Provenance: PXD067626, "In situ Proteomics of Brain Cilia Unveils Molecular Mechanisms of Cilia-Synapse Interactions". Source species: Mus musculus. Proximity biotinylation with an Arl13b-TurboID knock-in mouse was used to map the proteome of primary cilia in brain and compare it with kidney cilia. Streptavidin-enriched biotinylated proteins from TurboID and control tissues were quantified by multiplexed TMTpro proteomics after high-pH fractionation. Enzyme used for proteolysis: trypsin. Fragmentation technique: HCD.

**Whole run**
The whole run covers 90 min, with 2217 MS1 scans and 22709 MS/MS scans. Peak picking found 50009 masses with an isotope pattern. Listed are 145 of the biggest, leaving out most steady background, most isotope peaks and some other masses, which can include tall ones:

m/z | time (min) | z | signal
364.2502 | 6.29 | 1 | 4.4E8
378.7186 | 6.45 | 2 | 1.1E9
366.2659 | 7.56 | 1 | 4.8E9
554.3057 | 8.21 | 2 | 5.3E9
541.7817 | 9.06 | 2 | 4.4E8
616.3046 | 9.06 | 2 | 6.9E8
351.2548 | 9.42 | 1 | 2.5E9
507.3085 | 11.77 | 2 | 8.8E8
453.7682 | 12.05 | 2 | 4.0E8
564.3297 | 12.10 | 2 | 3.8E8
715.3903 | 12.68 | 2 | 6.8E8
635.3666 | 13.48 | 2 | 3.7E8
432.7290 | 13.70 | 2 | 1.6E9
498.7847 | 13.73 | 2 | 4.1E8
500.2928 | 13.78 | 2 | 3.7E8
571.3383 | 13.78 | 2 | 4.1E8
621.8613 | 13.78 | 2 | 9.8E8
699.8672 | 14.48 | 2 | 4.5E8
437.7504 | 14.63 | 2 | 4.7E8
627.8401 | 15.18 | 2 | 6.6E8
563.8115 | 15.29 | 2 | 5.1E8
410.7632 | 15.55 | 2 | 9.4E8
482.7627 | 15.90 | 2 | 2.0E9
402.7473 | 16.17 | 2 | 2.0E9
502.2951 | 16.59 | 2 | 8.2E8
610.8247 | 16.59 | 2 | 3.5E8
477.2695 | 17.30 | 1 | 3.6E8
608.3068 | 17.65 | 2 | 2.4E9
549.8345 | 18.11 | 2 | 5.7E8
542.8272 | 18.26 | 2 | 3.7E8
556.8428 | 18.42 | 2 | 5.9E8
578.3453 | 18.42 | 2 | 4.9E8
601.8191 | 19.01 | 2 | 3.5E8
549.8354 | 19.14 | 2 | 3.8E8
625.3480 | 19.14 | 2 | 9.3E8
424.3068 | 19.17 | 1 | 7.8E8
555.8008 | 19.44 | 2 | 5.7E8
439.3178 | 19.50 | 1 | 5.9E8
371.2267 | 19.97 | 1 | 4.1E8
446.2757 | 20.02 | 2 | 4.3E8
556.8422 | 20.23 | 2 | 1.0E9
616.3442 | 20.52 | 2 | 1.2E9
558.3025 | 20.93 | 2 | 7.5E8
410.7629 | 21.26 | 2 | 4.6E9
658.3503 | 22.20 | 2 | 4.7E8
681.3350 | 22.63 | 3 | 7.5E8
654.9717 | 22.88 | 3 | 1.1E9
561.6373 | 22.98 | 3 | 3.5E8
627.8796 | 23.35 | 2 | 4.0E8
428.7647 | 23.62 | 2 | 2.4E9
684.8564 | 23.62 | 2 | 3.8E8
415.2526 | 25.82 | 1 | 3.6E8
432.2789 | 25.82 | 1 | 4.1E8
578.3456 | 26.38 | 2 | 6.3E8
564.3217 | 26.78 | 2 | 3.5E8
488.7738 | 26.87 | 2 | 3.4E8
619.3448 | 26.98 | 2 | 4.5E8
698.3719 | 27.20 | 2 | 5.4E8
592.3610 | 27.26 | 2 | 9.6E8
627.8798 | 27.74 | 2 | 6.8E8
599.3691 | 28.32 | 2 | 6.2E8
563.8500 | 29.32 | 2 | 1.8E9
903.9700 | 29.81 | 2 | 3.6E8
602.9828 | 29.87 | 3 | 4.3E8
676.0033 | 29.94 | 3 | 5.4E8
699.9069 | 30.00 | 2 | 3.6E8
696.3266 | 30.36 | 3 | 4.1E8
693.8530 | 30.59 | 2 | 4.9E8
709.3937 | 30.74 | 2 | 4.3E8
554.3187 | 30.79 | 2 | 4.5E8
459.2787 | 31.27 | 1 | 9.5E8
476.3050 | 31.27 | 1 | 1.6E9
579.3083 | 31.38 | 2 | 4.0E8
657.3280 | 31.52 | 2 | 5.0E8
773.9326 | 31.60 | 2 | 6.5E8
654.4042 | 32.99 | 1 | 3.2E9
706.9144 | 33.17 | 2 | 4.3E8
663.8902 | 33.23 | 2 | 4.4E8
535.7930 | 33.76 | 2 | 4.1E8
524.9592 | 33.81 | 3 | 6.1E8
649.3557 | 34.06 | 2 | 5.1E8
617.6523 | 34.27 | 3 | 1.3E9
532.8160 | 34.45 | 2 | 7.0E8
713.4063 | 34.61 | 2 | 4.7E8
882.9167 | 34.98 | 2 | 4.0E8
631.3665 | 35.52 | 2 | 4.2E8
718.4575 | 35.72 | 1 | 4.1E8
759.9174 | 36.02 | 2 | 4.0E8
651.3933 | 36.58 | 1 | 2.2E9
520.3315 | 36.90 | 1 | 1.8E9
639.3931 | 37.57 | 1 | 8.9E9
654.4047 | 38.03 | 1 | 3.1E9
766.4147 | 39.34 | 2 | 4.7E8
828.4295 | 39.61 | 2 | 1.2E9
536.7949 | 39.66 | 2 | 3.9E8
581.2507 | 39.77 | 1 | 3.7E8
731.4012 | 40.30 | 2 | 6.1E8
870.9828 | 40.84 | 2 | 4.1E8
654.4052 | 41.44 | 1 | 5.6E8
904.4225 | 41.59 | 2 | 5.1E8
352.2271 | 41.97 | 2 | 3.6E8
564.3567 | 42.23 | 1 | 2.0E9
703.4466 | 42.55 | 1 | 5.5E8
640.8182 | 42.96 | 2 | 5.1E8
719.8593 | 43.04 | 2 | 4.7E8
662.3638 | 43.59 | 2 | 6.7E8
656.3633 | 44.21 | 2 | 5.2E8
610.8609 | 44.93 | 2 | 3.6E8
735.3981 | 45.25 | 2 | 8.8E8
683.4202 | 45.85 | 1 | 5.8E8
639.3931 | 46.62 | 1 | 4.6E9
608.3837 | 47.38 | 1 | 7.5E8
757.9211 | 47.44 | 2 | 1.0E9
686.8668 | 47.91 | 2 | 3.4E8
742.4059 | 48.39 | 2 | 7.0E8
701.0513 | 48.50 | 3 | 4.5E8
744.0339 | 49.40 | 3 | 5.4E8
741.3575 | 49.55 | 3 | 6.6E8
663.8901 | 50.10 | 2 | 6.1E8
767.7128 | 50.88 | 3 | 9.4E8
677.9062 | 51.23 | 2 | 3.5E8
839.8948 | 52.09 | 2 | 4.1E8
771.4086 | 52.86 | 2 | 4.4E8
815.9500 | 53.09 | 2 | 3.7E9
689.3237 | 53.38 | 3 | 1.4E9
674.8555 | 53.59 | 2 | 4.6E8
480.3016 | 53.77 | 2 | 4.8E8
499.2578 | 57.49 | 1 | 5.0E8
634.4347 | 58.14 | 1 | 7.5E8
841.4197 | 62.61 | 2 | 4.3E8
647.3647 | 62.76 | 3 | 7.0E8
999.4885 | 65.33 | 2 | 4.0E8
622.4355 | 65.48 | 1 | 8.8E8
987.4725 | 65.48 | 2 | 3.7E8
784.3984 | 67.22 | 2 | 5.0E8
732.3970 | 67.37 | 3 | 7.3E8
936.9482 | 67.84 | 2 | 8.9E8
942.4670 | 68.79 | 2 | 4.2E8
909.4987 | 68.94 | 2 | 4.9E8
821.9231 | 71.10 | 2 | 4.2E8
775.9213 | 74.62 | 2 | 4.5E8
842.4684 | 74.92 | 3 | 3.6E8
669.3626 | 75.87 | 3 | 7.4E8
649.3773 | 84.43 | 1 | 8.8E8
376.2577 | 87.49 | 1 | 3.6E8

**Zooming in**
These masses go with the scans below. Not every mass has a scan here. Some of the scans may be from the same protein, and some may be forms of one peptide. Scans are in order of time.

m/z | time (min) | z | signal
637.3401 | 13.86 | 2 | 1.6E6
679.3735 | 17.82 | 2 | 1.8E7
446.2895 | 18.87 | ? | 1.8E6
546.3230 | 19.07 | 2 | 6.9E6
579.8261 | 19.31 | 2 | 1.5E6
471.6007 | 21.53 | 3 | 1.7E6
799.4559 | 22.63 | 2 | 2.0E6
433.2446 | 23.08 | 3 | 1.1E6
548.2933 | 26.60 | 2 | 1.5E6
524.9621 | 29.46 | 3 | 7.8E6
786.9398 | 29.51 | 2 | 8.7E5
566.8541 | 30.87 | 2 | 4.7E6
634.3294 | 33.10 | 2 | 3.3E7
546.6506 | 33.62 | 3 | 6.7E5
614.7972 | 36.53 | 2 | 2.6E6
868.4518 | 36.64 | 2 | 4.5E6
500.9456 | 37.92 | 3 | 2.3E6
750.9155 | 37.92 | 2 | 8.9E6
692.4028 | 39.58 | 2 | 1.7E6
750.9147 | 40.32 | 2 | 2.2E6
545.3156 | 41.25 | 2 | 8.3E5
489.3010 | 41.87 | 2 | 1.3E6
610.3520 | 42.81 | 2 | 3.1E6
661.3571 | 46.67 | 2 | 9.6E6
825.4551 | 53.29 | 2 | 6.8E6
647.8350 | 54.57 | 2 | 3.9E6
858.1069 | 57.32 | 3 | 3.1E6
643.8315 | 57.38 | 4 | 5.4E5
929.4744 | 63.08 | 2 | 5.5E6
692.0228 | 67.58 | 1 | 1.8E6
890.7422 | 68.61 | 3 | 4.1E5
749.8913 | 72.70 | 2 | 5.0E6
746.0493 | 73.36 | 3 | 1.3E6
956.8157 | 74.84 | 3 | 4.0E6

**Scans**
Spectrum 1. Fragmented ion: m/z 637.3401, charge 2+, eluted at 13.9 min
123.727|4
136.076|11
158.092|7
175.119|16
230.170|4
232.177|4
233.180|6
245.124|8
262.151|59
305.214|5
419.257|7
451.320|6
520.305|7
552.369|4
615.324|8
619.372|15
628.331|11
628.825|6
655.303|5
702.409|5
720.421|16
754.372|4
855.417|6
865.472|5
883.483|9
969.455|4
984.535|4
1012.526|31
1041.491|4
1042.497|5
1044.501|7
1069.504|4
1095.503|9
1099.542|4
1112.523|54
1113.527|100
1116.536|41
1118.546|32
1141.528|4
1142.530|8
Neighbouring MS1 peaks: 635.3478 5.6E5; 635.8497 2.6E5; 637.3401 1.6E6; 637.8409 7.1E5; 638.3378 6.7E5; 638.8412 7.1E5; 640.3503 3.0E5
Annotated peaks: y1 = 175.119, y2 = 262.151, y5 = 655.303, y6 = 754.372, y7 = 855.417, b1 = 419.257, b2 = 520.305, b3 = 619.372, b4 = 720.421, b5 = 883.483, b6 = 1012.526, y1-NH3 = 158.092, y2-NH3 = 245.124, b4-H2O = 702.409, b5-H2O = 865.472, a6 = 984.535, p-H2O^2 = 628.331, p-NH3^2 = 628.825, imm Y = 136.076, intact tag = 305.214
Candidates, best first: {"[TMTpro]-NTVTYESR": "99%"}

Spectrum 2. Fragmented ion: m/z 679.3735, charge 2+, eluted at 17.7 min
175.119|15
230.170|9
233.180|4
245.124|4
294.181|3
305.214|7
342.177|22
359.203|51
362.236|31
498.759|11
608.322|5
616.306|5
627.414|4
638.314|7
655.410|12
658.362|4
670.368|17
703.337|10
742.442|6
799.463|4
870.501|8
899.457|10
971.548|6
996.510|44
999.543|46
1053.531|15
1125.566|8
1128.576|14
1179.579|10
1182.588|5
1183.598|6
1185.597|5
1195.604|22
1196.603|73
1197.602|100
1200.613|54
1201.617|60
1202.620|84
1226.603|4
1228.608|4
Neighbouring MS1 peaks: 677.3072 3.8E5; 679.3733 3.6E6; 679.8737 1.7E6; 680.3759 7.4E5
Annotated peaks: y1 = 175.119, y3 = 359.203, y6 = 616.306, y7 = 703.337, y9 = 899.457, y10 = 996.510, y10^2 = 498.759, b1 = 362.236, b4 = 655.410, b5 = 742.442, b6 = 799.463, b7 = 870.501, b8 = 999.543, y2-NH3 = 245.124, y3-NH3 = 342.177, a4 = 627.414, a8 = 971.548, p-H2O^2 = 670.368, int PPV = 294.181, intact tag = 305.214
Candidates, best first: {"[TMTpro]-GPPVSGAEPSR": "99%"}

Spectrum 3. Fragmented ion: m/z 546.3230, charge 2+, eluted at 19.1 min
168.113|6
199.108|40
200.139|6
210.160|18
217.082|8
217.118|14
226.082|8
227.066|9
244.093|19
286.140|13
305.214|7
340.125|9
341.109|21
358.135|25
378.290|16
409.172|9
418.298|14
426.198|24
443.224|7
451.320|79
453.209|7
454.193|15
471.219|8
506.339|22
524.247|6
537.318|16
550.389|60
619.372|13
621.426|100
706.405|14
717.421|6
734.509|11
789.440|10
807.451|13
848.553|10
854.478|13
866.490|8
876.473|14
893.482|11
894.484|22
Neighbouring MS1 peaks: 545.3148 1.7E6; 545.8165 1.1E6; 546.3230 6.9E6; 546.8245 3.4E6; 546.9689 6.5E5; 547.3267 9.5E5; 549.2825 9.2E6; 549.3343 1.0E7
Annotated peaks: y1 = 451.320, y2 = 550.389, y3 = 621.426, y4 = 734.509, y5 = 848.553, b2 = 244.093, b3 = 358.135, b4 = 471.219, b2-H2O = 226.082, b2-NH3 = 227.066, b3-H2O = 340.125, b3-NH3 = 341.109, b4-H2O = 453.209, b4-NH3 = 454.193, b5-H2O = 524.247, a4 = 443.224, p-H2O^2 = 537.318, intact tag = 305.214
Candidates, best first: {"QDNIAVK[TMTpro]": "99%"}

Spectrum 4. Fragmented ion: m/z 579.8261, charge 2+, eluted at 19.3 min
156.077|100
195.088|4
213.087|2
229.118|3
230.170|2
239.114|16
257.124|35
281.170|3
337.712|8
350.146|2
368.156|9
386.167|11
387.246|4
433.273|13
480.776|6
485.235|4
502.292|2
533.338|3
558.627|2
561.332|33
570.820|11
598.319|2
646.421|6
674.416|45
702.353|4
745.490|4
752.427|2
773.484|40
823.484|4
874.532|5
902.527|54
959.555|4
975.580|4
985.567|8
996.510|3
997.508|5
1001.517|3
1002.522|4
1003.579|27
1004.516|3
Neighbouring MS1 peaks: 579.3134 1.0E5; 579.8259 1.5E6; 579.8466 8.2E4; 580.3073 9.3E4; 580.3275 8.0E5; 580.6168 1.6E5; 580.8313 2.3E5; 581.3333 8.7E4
Annotated peaks: y1 = 156.077, y2 = 257.124, y3 = 386.167, y4 = 485.235, y5 = 598.319, b1 = 433.273, b2 = 561.332, b3 = 674.416, b4 = 773.484, b5 = 902.527, b6 = 1003.579, y2-H2O = 239.114, y3-H2O = 368.156, b6-H2O = 985.567, a2 = 533.338, a3 = 646.421, a4 = 745.490, a5 = 874.532, a6 = 975.580, p-H2O^2 = 570.820, int VE = 229.118
Candidates, best first: {"[TMTpro]-QQLVETH": "99%"}

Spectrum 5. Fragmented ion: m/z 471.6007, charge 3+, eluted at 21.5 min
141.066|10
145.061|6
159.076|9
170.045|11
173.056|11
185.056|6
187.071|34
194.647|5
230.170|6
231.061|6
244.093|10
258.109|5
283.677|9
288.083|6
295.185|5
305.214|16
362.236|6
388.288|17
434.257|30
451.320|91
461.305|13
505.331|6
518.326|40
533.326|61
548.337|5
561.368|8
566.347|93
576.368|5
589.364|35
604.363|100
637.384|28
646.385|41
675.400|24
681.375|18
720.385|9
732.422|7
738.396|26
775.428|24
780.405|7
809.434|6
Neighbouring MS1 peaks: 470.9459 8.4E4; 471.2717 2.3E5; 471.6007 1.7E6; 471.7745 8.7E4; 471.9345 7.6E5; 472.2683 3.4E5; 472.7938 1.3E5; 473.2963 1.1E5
Annotated peaks: y1 = 451.320, y2 = 566.347, y2^2 = 283.677, y3 = 681.375, y4 = 738.396, y5 = 809.434, b3 = 604.363, b4 = 675.400, b5 = 732.422, y2-H2O = 548.337, y4-H2O = 720.385, a3 = 576.368, int GD-CO = 145.061, int GE-CO = 159.076, int GD = 173.056, int GE = 187.071, int DD = 231.061, int AGD = 244.093, int GEA = 258.109, int GDD = 288.083, intact tag = 305.214
Candidates, best first: {"[TMTpro]-IGEAGDDK[TMTpro]": "99%"}

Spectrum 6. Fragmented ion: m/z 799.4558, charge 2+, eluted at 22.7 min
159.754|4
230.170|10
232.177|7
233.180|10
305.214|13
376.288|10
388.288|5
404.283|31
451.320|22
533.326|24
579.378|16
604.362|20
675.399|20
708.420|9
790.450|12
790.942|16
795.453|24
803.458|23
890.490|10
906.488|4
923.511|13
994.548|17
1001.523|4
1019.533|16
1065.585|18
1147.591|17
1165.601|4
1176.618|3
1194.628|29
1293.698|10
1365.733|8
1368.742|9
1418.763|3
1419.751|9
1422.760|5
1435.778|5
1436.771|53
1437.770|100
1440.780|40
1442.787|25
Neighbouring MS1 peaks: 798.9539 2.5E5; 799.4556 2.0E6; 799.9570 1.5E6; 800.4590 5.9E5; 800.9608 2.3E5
Annotated peaks: y1 = 451.320, y2 = 579.378, y3 = 708.420, y4 = 795.453, y5 = 923.511, y6 = 994.548, y7 = 1065.585, y8 = 1194.628, b1 = 404.283, b2 = 533.326, b3 = 604.362, b4 = 675.399, b5 = 803.458, b6 = 890.490, b7 = 1019.533, b8 = 1147.591, y5-NH3 = 906.488, y8-H2O = 1176.618, b7-H2O = 1001.523, a1 = 376.288, p-H2O^2 = 790.450, p-NH3^2 = 790.942, intact tag = 305.214
Candidates, best first: {"[TMTpro]-VEAAQSEQK[TMTpro]": "99%"}

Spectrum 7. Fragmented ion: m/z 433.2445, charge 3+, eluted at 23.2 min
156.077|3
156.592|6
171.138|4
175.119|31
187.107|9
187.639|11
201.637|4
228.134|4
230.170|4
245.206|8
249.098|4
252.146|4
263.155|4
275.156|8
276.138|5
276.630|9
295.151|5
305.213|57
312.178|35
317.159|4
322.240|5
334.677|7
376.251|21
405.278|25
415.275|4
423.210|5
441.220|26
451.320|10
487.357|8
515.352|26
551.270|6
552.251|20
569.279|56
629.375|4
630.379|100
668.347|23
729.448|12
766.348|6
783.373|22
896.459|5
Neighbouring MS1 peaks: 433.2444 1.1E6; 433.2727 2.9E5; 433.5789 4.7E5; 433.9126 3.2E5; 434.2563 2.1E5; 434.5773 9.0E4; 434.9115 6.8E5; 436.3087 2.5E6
Annotated peaks: y1 = 175.119, y2 = 312.178, y2^2 = 156.592, y3 = 441.220, y4 = 569.279, y5 = 668.347, y5^2 = 334.677, y6 = 783.373, y7 = 896.459, b2 = 515.352, b3 = 630.379, b4 = 729.448, y2-NH3 = 295.151, y3-H2O = 423.210, y4-H2O = 551.270, y4-NH3 = 552.251, y4-H2O^2 = 276.138, y4-NH3^2 = 276.630, y6-NH3 = 766.348, a2 = 487.357, int VQ = 228.134, intact tag = 305.213
Candidates, best first: {"[TMTpro]-PLDVQEHR": "99%"}

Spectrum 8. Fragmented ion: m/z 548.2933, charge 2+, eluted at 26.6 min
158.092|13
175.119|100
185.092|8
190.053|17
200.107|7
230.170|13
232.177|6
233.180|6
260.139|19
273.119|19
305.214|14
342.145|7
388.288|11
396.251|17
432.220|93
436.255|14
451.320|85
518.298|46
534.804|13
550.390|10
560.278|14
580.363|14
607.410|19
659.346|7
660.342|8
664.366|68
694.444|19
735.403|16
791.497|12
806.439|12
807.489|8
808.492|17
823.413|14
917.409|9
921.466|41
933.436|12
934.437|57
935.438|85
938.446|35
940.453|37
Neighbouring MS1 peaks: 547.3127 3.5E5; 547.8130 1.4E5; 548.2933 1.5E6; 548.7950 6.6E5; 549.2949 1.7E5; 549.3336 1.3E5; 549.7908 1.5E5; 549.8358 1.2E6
Annotated peaks: y1 = 175.119, y4 = 432.220, b1 = 436.255, b3 = 664.366, b4 = 735.403, b5 = 806.439, b6 = 921.466, y1-NH3 = 158.092, y2-NH3 = 273.119, intact tag = 305.214
Candidates, best first: {"[TMTpro]-MVEAADR": "95%"}

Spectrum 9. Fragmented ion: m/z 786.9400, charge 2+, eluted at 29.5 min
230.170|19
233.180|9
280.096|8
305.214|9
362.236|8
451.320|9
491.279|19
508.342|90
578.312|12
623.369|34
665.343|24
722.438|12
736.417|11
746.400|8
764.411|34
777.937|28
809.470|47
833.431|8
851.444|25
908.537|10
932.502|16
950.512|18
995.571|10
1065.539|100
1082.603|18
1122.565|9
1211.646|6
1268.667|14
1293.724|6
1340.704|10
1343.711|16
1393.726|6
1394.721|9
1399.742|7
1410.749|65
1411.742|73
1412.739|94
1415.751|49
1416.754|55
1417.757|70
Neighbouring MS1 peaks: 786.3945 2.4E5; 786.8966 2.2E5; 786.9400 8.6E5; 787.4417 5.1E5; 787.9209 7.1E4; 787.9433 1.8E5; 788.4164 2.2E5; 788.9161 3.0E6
Annotated peaks: y1 = 451.320, y2 = 508.342, y3 = 623.369, y4 = 722.438, y5 = 809.470, y6 = 908.537, y7 = 995.571, y8 = 1082.603, y9 = 1211.646, b1 = 362.236, b2 = 491.279, b3 = 578.312, b4 = 665.343, b5 = 764.411, b6 = 851.444, b7 = 950.512, b8 = 1065.539, b9 = 1122.565, b5-H2O = 746.400, b6-H2O = 833.431, b7-H2O = 932.502, a5 = 736.417, p-H2O^2 = 777.937, intact tag = 305.214
Candidates, best first: {"[TMTpro]-GESSVSVDGK[TMTpro]": "99%"}

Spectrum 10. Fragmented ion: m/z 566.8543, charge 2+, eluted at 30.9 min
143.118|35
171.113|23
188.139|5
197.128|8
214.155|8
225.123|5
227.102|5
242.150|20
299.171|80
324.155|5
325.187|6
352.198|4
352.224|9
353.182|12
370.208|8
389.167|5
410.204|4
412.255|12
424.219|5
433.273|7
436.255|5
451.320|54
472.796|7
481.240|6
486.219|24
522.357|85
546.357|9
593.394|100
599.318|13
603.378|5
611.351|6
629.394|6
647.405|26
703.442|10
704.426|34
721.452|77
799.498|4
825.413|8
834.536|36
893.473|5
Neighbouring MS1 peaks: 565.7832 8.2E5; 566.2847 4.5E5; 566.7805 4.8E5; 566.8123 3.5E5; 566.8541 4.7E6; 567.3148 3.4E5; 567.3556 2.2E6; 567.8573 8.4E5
Annotated peaks: y1 = 451.320, y2 = 522.357, y3 = 593.394, y4 = 721.452, y5 = 834.536, b2 = 171.113, b3 = 299.171, b4 = 412.255, b6 = 611.351, y4-H2O = 703.442, y4-NH3 = 704.426, a2 = 143.118, int LQ-CO = 214.155, int LQ = 242.150, int QIQ = 370.208
Candidates, best first: {"GLQIQAAK[TMTpro]": "99%"}

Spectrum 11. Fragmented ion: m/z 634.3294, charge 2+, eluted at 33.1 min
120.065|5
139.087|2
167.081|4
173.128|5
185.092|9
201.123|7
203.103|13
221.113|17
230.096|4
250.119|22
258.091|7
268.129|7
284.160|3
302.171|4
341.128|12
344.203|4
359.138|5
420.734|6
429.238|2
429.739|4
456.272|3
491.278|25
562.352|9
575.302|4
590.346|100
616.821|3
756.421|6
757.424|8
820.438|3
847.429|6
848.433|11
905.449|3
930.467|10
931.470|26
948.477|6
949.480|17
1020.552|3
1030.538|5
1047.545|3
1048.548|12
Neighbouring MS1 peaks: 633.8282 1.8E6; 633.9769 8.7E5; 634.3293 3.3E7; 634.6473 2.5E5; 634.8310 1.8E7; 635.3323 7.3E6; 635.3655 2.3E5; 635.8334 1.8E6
Annotated peaks: y1 = 120.065, y2 = 221.113, b2 = 491.278, b3 = 590.346, b5 = 847.429, b6 = 948.477, b7 = 1047.545, y2-H2O = 203.103, y3-H2O = 302.171, b6-H2O = 930.467, a3 = 562.352, int TV-CO = 173.128, int TV = 201.123, int PC[Carbamidomethyl]-CO = 230.096, int PC[Carbamidomethyl] = 258.091, int PC[Carbamidomethyl]T-H2O = 341.128, int PC[Carbamidomethyl]T = 359.138
Candidates, best first: {"[TMTpro]-GEVPC[Carbamidomethyl]TVTT": "99%"}

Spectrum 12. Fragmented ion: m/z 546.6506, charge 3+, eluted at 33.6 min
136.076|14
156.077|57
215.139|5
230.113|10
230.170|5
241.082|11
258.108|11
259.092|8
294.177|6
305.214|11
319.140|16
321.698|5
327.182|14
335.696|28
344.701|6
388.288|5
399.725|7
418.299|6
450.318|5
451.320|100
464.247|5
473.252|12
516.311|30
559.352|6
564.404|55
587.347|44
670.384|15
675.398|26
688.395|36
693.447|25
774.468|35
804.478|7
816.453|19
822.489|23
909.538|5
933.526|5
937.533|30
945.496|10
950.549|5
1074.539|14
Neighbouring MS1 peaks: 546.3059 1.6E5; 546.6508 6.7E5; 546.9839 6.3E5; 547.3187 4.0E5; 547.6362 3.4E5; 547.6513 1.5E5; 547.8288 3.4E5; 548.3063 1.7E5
Annotated peaks: y1 = 451.320, y2 = 564.404, y3 = 693.447, y4 = 822.489, y5 = 950.549, b2 = 516.311, b3 = 587.347, b4 = 688.395, b5 = 816.453, b6 = 945.496, b7 = 1074.539, y4-H2O = 804.478, y5-NH3 = 933.526, b4-H2O = 670.384, a3 = 559.352, int TQ = 230.113, int EE-H2O = 241.082, int QE = 258.108, int EE = 259.092, intact tag = 305.214
Candidates, best first: {"[TMTpro]-PNATQEELK[TMTpro]": "99%"}

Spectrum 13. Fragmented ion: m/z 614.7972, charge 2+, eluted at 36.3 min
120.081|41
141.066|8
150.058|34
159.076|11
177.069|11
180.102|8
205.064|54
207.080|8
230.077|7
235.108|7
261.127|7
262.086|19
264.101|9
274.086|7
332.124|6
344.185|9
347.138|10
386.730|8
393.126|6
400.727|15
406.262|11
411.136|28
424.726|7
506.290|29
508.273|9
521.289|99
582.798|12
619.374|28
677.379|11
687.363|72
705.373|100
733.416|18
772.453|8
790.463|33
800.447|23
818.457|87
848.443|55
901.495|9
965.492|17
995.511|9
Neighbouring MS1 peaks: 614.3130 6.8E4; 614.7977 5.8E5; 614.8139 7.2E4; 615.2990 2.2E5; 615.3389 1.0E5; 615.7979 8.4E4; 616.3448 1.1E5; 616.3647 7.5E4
Annotated peaks: y1 = 150.058, y2 = 207.080, y3 = 264.101, y4 = 411.136, b1 = 406.262, b2 = 521.289, b4 = 705.373, b5 = 818.457, b6 = 965.492, y4-CH4SO = 347.138, y4-H2O = 393.126, b4-H2O = 687.363, b5-H2O = 800.447, b6-CH4SO = 901.495, a4 = 677.379, a5 = 790.463, p-CH4SO^2 = 582.798, int M[Oxidation]G-CO = 177.069, int M[Oxidation]G = 205.064, int IM[Oxidation] = 261.127, int M[Oxidation]GG = 262.086
Candidates, best first: {"[TMTpro]-TDPSIM[Oxidation]GGM": "99%"}

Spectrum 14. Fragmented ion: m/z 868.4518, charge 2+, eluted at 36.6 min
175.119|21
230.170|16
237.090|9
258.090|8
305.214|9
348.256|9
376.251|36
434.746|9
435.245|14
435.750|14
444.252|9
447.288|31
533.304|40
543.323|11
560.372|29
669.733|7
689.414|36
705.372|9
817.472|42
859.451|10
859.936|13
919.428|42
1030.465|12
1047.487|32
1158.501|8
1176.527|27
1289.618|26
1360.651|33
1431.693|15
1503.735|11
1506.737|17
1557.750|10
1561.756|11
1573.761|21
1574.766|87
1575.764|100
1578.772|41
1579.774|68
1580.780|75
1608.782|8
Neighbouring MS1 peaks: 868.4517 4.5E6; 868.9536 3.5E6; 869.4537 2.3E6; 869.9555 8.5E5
Annotated peaks: y1 = 175.119, y5 = 533.304, y8 = 919.428, y9 = 1047.487, y10 = 1176.527, y11 = 1289.618, y12 = 1360.651, b1 = 376.251, b2 = 447.288, b3 = 560.372, b4 = 689.414, b5 = 817.472, y9-NH3 = 1030.465, a1 = 348.256, p-H2O^2 = 859.451, p-NH3^2 = 859.936, int PC[Carbamidomethyl] = 258.090, intact tag = 305.214
Candidates, best first: {"[TMTpro]-AALEQPC[Carbamidomethyl]EGSLTR": "99%"}

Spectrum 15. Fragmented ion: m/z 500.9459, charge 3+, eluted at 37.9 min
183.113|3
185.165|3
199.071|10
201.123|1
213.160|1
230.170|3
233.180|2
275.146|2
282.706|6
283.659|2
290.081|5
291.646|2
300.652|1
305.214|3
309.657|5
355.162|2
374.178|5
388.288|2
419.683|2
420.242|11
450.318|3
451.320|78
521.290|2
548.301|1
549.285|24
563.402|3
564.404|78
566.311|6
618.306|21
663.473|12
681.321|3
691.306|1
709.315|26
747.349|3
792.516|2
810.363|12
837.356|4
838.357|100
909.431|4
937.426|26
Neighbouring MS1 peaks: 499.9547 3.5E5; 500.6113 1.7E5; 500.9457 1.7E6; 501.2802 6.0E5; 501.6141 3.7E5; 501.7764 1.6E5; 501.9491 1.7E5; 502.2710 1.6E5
Annotated peaks: y1 = 451.320, y2 = 564.404, y2^2 = 282.706, y3 = 663.473, y4 = 792.516, b1 = 420.242, b2 = 549.285, b3 = 709.315, b4 = 838.357, b5 = 937.426, b3-H2O = 691.306, a2 = 521.290, a3 = 681.321, a4 = 810.363, a5 = 909.431, int VL-CO = 185.165, int VL = 213.160, int EC[Carbamidomethyl] = 290.081, intact tag = 305.214
Candidates, best first: {"[TMTpro]-DEC[Carbamidomethyl]EVLK[TMTpro]": "99%"}

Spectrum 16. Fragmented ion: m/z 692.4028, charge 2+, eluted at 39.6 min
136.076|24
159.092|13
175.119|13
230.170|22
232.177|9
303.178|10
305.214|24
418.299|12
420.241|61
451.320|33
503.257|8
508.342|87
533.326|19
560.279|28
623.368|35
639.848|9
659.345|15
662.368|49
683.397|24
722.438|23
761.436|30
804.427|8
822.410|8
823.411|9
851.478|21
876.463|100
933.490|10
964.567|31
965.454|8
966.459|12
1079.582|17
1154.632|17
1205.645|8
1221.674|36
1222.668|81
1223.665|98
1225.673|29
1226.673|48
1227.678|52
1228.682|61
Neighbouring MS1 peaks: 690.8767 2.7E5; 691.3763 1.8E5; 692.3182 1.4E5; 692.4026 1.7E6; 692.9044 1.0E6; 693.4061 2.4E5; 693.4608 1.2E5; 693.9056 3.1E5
Annotated peaks: y1 = 451.320, y2 = 508.342, y3 = 623.368, y4 = 722.438, y5 = 851.478, y6 = 964.567, b1 = 420.241, b2 = 533.326, b3 = 662.368, b4 = 761.436, b5 = 876.463, b6 = 933.490, p-H2O^2 = 683.397, intact tag = 305.214
Candidates, best first: {"[TMTpro]-DIEVDGK[TMTpro]": "99%"}

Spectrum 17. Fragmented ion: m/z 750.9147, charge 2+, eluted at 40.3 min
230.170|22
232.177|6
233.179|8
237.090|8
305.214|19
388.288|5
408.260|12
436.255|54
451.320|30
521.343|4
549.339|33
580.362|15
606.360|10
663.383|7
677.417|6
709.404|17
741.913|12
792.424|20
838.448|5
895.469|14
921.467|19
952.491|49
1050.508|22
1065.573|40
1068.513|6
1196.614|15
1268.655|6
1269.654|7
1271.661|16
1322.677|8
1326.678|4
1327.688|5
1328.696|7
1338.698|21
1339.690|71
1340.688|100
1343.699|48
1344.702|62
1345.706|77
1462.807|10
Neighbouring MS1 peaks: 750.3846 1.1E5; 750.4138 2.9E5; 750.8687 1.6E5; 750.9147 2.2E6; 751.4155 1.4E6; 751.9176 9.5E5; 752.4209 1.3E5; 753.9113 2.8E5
Annotated peaks: y1 = 451.320, y2 = 580.362, y3 = 709.404, y4 = 838.448, y5 = 895.469, y6 = 952.491, y7 = 1065.573, b1 = 436.255, b2 = 549.339, b3 = 606.360, b4 = 663.383, b5 = 792.424, b6 = 921.467, b7 = 1050.508, a1 = 408.260, a2 = 521.343, p-H2O^2 = 741.913, intact tag = 305.214
Candidates, best first: {"[TMTpro]-MLGGEEEK[TMTpro]": "99%"}

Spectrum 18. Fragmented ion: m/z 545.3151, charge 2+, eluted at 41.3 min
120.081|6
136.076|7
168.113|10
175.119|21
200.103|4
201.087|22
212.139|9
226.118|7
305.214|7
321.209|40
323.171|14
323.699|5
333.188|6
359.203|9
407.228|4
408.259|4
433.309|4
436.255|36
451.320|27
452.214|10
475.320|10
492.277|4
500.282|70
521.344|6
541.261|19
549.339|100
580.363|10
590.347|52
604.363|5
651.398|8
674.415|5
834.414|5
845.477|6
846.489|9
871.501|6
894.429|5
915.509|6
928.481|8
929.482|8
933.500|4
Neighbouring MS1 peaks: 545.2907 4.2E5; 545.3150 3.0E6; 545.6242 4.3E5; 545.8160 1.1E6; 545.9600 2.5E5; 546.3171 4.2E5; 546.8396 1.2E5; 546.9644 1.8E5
Annotated peaks: no assignments
Candidates, best first: no reliable match

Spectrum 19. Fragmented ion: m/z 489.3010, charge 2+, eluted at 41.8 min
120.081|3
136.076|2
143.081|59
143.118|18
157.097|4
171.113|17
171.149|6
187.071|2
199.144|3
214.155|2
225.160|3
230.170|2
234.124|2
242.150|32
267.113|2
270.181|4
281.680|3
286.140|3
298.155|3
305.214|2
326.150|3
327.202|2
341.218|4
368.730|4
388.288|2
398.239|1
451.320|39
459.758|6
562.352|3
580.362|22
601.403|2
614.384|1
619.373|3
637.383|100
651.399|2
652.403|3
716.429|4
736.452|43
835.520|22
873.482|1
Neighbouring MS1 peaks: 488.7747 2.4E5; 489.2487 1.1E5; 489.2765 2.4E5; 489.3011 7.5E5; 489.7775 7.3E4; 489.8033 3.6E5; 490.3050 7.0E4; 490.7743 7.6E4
Annotated peaks: y1 = 451.320, y2 = 580.362, y3 = 637.383, y4 = 736.452, y4^2 = 368.730, y5 = 835.520, b2 = 143.081, b3 = 242.150, b4 = 341.218, b5 = 398.239, y2-H2O = 562.352, y3-H2O = 619.373, a3 = 214.155, int AV-CO = 143.118, int VG = 157.097, int AV = 171.113, int VV-CO = 171.149, int GE = 187.071, int VV = 199.144, int AVV = 270.181, int VGE = 286.140, int AVVG = 327.202, intact tag = 305.214
Candidates, best first: {"AAVVGEK[TMTpro]": "70%", "AAVVEGK[TMTpro]": "5%"}
Two adjacent residues could be the other way round.

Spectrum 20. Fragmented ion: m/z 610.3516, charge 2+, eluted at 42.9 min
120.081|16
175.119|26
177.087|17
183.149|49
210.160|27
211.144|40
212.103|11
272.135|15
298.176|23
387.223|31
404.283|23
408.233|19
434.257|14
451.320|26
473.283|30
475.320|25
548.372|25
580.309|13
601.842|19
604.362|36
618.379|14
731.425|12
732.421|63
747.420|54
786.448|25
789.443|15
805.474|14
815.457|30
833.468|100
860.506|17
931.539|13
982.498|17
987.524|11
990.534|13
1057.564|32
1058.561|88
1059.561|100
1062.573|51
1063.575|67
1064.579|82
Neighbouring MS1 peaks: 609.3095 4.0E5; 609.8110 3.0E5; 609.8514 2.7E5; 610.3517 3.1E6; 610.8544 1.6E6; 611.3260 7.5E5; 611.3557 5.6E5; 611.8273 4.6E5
Annotated peaks: y1 = 175.119, y4 = 473.283, y7 = 786.448, b1 = 434.257, b3 = 618.379, b4 = 747.420, b5 = 860.506, b6 = 931.539, y2-NH3 = 272.135, p-NH3^2 = 601.842
Candidates, best first: {"[TMTpro]-ELAELANR": "99%"}

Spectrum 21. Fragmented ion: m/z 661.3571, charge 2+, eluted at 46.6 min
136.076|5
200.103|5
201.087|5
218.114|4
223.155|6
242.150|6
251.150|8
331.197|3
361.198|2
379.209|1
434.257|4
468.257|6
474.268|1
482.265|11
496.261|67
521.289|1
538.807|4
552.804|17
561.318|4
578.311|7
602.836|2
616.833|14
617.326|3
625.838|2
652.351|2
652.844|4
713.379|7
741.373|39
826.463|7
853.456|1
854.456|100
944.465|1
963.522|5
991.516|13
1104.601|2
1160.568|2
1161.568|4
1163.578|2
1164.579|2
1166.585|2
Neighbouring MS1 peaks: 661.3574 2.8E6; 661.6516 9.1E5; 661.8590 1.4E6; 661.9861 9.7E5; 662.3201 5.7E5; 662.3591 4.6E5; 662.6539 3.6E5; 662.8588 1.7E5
Annotated peaks: y2 = 218.114, y3 = 331.197, y4 = 468.257, b1 = 434.257, b2 = 521.289, b3 = 578.311, b4 = 741.373, b5 = 854.456, b6 = 991.516, b6^2 = 496.261, b7 = 1104.601, b7^2 = 552.804, b8^2 = 616.833, y2-H2O = 200.103, y2-NH3 = 201.087, a4 = 713.379, a5 = 826.463, a6 = 963.522, p-H2O^2 = 652.351, p-NH3^2 = 652.844, int LH-CO = 223.155, int IQ = 242.150, int LH = 251.150, int HIQ = 379.209, imm Y = 136.076
Candidates, best first: {"[TMTpro]-ESGYLHIQA": "99%"}

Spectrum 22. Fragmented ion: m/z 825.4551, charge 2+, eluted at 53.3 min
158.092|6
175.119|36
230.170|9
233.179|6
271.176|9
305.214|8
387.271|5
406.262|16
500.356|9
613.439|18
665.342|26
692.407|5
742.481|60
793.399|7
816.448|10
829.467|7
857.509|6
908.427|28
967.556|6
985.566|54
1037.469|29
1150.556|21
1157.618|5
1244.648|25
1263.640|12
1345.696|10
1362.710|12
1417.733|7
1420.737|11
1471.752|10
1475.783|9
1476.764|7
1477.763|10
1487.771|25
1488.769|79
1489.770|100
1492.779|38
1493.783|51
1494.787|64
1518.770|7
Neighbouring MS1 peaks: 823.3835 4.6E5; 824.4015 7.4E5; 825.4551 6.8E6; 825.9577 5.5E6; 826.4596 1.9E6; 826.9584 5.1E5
Annotated peaks: no assignments
Candidates, best first: no peptide assigned

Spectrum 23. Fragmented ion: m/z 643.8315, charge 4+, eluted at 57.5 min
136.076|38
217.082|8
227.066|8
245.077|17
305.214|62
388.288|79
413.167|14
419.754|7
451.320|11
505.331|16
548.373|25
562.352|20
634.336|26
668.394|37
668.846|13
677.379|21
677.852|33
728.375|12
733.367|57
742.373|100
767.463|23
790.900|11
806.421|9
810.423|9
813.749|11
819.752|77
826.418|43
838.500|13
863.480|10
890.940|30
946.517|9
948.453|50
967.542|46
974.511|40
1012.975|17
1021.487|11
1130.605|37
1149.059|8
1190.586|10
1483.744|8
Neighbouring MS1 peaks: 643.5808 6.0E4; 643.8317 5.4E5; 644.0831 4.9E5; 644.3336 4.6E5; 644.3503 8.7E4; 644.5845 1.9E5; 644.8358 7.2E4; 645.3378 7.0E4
Annotated peaks: y2 = 548.373, b2 = 505.331, b3 = 668.394, b4 = 767.463, b5 = 838.500, b6 = 967.542, b7 = 1130.605, b8^2 = 634.336, b9^2 = 677.852, b10 = 1483.744, b10^2 = 742.373, b11^2 = 790.900, b12^2 = 826.418, b13^2 = 890.940, b14^2 = 948.453, b15^2 = 1012.975, b16^3 = 819.752, y6-H2O = 974.511, b9-H2O^2 = 668.846, b10-H2O^2 = 733.367, int SE = 217.082, int ED-H2O = 227.066, int ED = 245.077, int PAED = 413.167, int EK[TMTpro] = 562.352, int DEK[TMTpro] = 677.379, int EDEK[TMTpro] = 806.421, imm Y = 136.076, intact tag = 305.214
Candidates, best first: {"[TMTpro]-SLYVAEYHSEPAEDEK[TMTpro]P": "99%"}

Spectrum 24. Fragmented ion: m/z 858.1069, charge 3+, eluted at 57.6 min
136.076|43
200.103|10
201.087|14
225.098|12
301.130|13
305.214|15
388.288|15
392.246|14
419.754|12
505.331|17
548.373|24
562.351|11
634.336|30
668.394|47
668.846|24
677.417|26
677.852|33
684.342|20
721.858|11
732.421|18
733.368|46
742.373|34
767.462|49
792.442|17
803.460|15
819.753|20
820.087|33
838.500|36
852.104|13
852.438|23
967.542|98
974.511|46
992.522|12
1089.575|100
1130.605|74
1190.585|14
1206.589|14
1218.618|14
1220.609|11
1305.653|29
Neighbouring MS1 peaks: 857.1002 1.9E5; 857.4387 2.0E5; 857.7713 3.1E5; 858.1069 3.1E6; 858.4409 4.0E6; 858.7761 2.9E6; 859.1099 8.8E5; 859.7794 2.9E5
The same neutral mass as scan 23, in a different charge state and at about the same time. Shared peaks include that scan's b4, b5, b6, b7, b8^2, b9^2, b10^2 and y2.
Annotated peaks: y2 = 548.373, y3 = 677.417, y4 = 792.442, y6 = 992.522, y7 = 1089.575, y8 = 1218.618, y9 = 1305.653, y10^2 = 721.858, b1 = 392.246, b2 = 505.331, b3 = 668.394, b4 = 767.462, b5 = 838.500, b6 = 967.542, b7 = 1130.605, b8^2 = 634.336, b9^2 = 677.852, b10^2 = 742.373, y6-H2O = 974.511, b9-H2O^2 = 668.846, b10-H2O^2 = 733.368, b16-NH3^2 = 1220.609, p-H2O^3 = 852.104, p-NH3^3 = 852.438, int AE = 201.087, int HS = 225.098, int YH = 301.130, int EK[TMTpro] = 562.351, imm Y = 136.076, intact tag = 305.214
Candidates, best first: {"[TMTpro]-SLYVAEYHSEPAEDEK[TMTpro]P": "99%"}

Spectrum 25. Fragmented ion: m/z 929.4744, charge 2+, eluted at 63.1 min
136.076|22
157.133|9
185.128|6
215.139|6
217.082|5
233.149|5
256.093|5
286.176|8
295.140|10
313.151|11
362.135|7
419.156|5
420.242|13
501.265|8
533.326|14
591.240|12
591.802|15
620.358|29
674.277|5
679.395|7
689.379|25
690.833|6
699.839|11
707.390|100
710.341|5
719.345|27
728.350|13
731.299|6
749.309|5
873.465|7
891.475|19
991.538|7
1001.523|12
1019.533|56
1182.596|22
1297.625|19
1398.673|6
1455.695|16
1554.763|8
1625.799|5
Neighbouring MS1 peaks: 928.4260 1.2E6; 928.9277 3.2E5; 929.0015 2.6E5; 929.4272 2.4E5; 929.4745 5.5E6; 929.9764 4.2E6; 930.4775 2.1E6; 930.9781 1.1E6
Annotated peaks: y2 = 233.149, b1 = 420.242, b2 = 533.326, b3 = 620.358, b4 = 707.390, b6 = 891.475, b7 = 1019.533, b8 = 1182.596, b9 = 1297.625, b10 = 1398.673, b11 = 1455.695, b12 = 1554.763, b13 = 1625.799, y2-H2O = 215.139, y3-H2O = 286.176, b4-H2O = 689.379, b6-H2O = 873.465, b7-H2O = 1001.523, a4 = 679.395, a7 = 991.538, int AL-CO = 157.133, int AL = 185.128, int DT = 217.082, int PSQ-H2O = 295.140, int PSQ = 313.151, int PSQYD = 591.240, imm Y = 136.076
Candidates, best first: {"[TMTpro]-DLSSPSQYDTGVALT": "99%"}

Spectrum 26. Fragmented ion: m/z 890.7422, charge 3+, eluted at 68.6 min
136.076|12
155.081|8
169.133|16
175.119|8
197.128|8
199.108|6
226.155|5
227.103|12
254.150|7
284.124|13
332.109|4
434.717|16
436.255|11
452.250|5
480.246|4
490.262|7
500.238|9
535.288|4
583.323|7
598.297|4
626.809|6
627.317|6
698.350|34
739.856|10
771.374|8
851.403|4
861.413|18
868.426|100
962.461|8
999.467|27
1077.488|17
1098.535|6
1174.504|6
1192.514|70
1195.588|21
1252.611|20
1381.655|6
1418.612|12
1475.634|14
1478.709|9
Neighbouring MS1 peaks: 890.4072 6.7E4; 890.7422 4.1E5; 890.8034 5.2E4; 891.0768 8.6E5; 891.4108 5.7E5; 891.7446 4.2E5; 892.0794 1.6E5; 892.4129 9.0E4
Annotated peaks: y1 = 175.119, y4 = 490.262, y5 = 627.317, y7 = 771.374, y8 = 868.426, y8^2 = 434.717, y9 = 999.467, y9^2 = 500.238, y10 = 1098.535, y11 = 1195.588, y11^2 = 598.297, y12 = 1252.611, y12^2 = 626.809, y13 = 1381.655, y14 = 1478.709, y14^2 = 739.856, b1 = 436.255, b2 = 583.323, b3 = 698.350, b4 = 861.413, b5 = 962.461, b6 = 1077.488, b7 = 1192.514, b9 = 1418.612, b10 = 1475.634, y8-NH3 = 851.403, b7-H2O = 1174.504, int GP = 155.081, int PV-CO = 169.133, int PV = 197.128, int PE-CO = 199.108, int PE = 227.103, int GPV = 254.150, int PEG = 284.124, int TDD = 332.109, int PEGPV = 480.246, imm Y = 136.076
Candidates, best first: {"[TMTpro]-MFDYTDDPEGPVMPGSHSVER": "99%"}

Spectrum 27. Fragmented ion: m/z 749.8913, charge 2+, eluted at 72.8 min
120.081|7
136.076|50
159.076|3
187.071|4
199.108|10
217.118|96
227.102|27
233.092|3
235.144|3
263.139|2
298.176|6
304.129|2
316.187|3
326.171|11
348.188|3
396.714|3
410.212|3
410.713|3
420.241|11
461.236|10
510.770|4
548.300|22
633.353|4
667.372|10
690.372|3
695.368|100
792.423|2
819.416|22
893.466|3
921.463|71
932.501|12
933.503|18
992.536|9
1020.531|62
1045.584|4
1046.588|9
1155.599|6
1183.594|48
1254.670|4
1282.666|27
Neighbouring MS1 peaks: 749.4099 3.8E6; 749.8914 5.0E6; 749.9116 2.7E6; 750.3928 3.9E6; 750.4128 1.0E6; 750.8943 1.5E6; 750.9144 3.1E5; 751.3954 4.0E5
Annotated peaks: y2 = 217.118, y3 = 316.187, b1 = 420.241, b2 = 548.300, b3 = 695.368, b4 = 792.423, b5 = 921.463, b6 = 1020.531, b7 = 1183.594, b8 = 1282.666, y2-H2O = 199.108, y3-H2O = 298.176, y4-H2O = 461.236, a3 = 667.372, a5 = 893.466, a6 = 992.536, a7 = 1155.599, a8 = 1254.670, int PE = 227.102, int VY-CO = 235.144, int VY = 263.139, int PEV = 326.171, imm F = 120.081, imm Y = 136.076
Candidates, best first: {"[TMTpro]-DQFPEVYVPT": "99%"}

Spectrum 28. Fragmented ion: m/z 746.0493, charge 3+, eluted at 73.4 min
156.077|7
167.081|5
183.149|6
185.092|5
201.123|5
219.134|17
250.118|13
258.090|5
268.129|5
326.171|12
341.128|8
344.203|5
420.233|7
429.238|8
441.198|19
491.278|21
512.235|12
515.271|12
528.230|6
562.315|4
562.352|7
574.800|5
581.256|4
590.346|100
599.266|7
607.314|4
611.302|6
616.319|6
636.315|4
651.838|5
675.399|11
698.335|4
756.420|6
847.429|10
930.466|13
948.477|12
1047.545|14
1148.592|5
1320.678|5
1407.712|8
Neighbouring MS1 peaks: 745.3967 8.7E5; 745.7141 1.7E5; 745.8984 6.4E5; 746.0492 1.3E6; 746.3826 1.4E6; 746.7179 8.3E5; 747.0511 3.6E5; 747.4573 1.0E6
Compared with scan 11, this peptide measures about 968.48 Da heavier. Recurring here: scan 11's b2, b3, b5, b6 and b7.
Annotated peaks: y2 = 219.134, b2 = 491.278, b3 = 590.346, b5 = 847.429, b6 = 948.477, b7 = 1047.545, b8 = 1148.592, b10 = 1320.678, b11 = 1407.712, y2-H2O = 201.123, b6-H2O = 930.466, a3 = 562.352, int SP-H2O = 167.081, int SP = 185.092, int PC[Carbamidomethyl] = 258.090, int EVP = 326.171, int PLDD = 441.198, int PLDDA = 512.235, int PLDDAV = 611.302
Candidates, best first: {"[TMTpro]-GEVPC[Carbamidomethyl]TVTTASPLDDAVLS": "99%"}

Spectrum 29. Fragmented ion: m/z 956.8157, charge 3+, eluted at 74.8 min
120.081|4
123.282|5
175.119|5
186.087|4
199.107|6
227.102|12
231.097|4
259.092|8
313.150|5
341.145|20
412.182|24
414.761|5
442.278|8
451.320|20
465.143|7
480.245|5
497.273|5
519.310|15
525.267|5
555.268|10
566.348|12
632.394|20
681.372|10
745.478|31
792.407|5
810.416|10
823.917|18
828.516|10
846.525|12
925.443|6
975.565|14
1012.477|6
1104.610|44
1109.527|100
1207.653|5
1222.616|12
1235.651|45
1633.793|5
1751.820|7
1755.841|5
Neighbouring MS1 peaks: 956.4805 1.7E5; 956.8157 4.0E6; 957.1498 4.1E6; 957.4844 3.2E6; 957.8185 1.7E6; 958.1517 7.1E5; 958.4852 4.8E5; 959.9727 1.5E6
Annotated peaks: y1 = 451.320, y2 = 566.348, y3 = 681.372, y4 = 810.416, y5 = 925.443, y6 = 1012.477, y7 = 1109.527, y7^2 = 555.268, y8 = 1222.616, y12 = 1633.793, b2 = 519.310, b3 = 632.394, b4 = 745.478, b5 = 846.525, b6 = 975.565, b7 = 1104.610, b8 = 1235.651, y4-H2O = 792.407, b5-H2O = 828.516, a8 = 1207.653, int NA = 186.087, int PE-CO = 199.107, int PE = 227.102, int TE = 231.097, int EE = 259.092, int PEN = 341.145, int PENA = 412.182, int PENAL = 525.267
Candidates, best first: {"[TMTpro]-VDIITEEMPENALPSDEDDK[TMTpro]": "99%"}

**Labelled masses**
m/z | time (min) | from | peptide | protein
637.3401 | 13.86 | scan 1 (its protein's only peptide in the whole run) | [TMTpro]-NTVTYESR | Ift70b (or a close relative) (rests on one peptide)
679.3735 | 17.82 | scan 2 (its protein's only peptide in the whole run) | [TMTpro]-GPPVSGAEPSR | Araf (rests on one peptide)
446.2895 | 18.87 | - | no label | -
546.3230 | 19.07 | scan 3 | QDNIAVK[TMTpro] | Ap3d1
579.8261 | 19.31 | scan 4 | [TMTpro]-QQLVETH | App (or a close relative)
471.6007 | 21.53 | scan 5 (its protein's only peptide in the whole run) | [TMTpro]-IGEAGDDK[TMTpro] | Usp31 (rests on one peptide)
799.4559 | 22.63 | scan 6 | [TMTpro]-VEAAQSEQK[TMTpro] | Ncbp1
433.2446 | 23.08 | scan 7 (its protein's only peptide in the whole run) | [TMTpro]-PLDVQEHR | Chd3 (rests on one peptide)
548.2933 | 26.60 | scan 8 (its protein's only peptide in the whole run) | [TMTpro]-MVEAADR | Clip1 (rests on one peptide)
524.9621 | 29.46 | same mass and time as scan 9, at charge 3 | [TMTpro]-GESSVSVDGK[TMTpro] | Ap3d1
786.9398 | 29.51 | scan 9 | [TMTpro]-GESSVSVDGK[TMTpro] | Ap3d1
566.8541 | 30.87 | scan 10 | GLQIQAAK[TMTpro] | Actr10
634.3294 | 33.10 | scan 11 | [TMTpro]-GEVPC[Carbamidomethyl]TVTT | Atp5po
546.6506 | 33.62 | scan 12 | [TMTpro]-PNATQEELK[TMTpro] | Dnaja1
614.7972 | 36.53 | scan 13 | [TMTpro]-TDPSIM[Oxidation]GGM | Atp5po
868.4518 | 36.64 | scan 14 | [TMTpro]-AALEQPC[Carbamidomethyl]EGSLTR | Cplx2
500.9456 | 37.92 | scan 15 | [TMTpro]-DEC[Carbamidomethyl]EVLK[TMTpro] | Ap3d1
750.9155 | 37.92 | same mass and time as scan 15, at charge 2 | [TMTpro]-DEC[Carbamidomethyl]EVLK[TMTpro] | Ap3d1
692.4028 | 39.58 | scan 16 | [TMTpro]-DIEVDGK[TMTpro] | Rhoa (or a close relative)
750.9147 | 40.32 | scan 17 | [TMTpro]-MLGGEEEK[TMTpro] | Cplx2
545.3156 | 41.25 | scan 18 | no label | -
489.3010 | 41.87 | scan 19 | AAVVGEK[TMTpro] (uncertain) | -
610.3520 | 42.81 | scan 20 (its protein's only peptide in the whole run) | [TMTpro]-ELAELANR | Kcnj6 (rests on one peptide)
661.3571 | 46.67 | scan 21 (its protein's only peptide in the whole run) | [TMTpro]-ESGYLHIQA | Ephx1 (rests on one peptide)
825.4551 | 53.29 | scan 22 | no label | -
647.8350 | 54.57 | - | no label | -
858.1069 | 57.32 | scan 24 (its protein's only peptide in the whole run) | [TMTpro]-SLYVAEYHSEPAEDEK[TMTpro]P | Ddx6 (rests on one peptide)
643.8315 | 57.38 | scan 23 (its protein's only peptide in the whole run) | [TMTpro]-SLYVAEYHSEPAEDEK[TMTpro]P | Ddx6 (rests on one peptide)
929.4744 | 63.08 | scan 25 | [TMTpro]-DLSSPSQYDTGVALT | Ap3d1
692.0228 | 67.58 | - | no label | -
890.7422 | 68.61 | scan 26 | [TMTpro]-MFDYTDDPEGPVMPGSHSVER | Ncbp1
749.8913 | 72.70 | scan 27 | [TMTpro]-DQFPEVYVPT | Rhoa (or a close relative)
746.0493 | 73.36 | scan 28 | [TMTpro]-GEVPC[Carbamidomethyl]TVTTASPLDDAVLS | Atp5po
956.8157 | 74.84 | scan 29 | [TMTpro]-VDIITEEMPENALPSDEDDK[TMTpro] | Ap3d1

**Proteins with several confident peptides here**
- Scans 3, 9, 15, 25 and 29: 5 peptides of AP-3 complex subunit delta-1 (Ap3d1, O54774). These scans cover residues 49-55, 119-133, 770-789, 896-902 and 1169-1178 of its 1199 residues.
- Scans 6 and 26: 2 peptides of Nuclear cap-binding protein subunit 1 (Ncbp1, Q3UYV9). These scans cover residues 291-311 and 699-707 of its 790 residues.
- Scans 11, 13 and 28: 3 peptides of ATP synthase peripheral stalk subunit OSCP, mitochondrial (Atp5po, Q9DB20). These scans cover residues 137-155 and 177-185 of its 213 residues.
- Scans 14 and 17: 2 peptides of Complexin-2 (Cplx2, P84086). These scans cover residues 19-26 and 84-96 of its 134 residues.
- Scans 16 and 27: 2 peptides of Transforming protein RhoA (Rhoa, Q9QUI0). These scans cover residues 28-37 and 45-51 of its 193 residues. Each could also come from a close relative.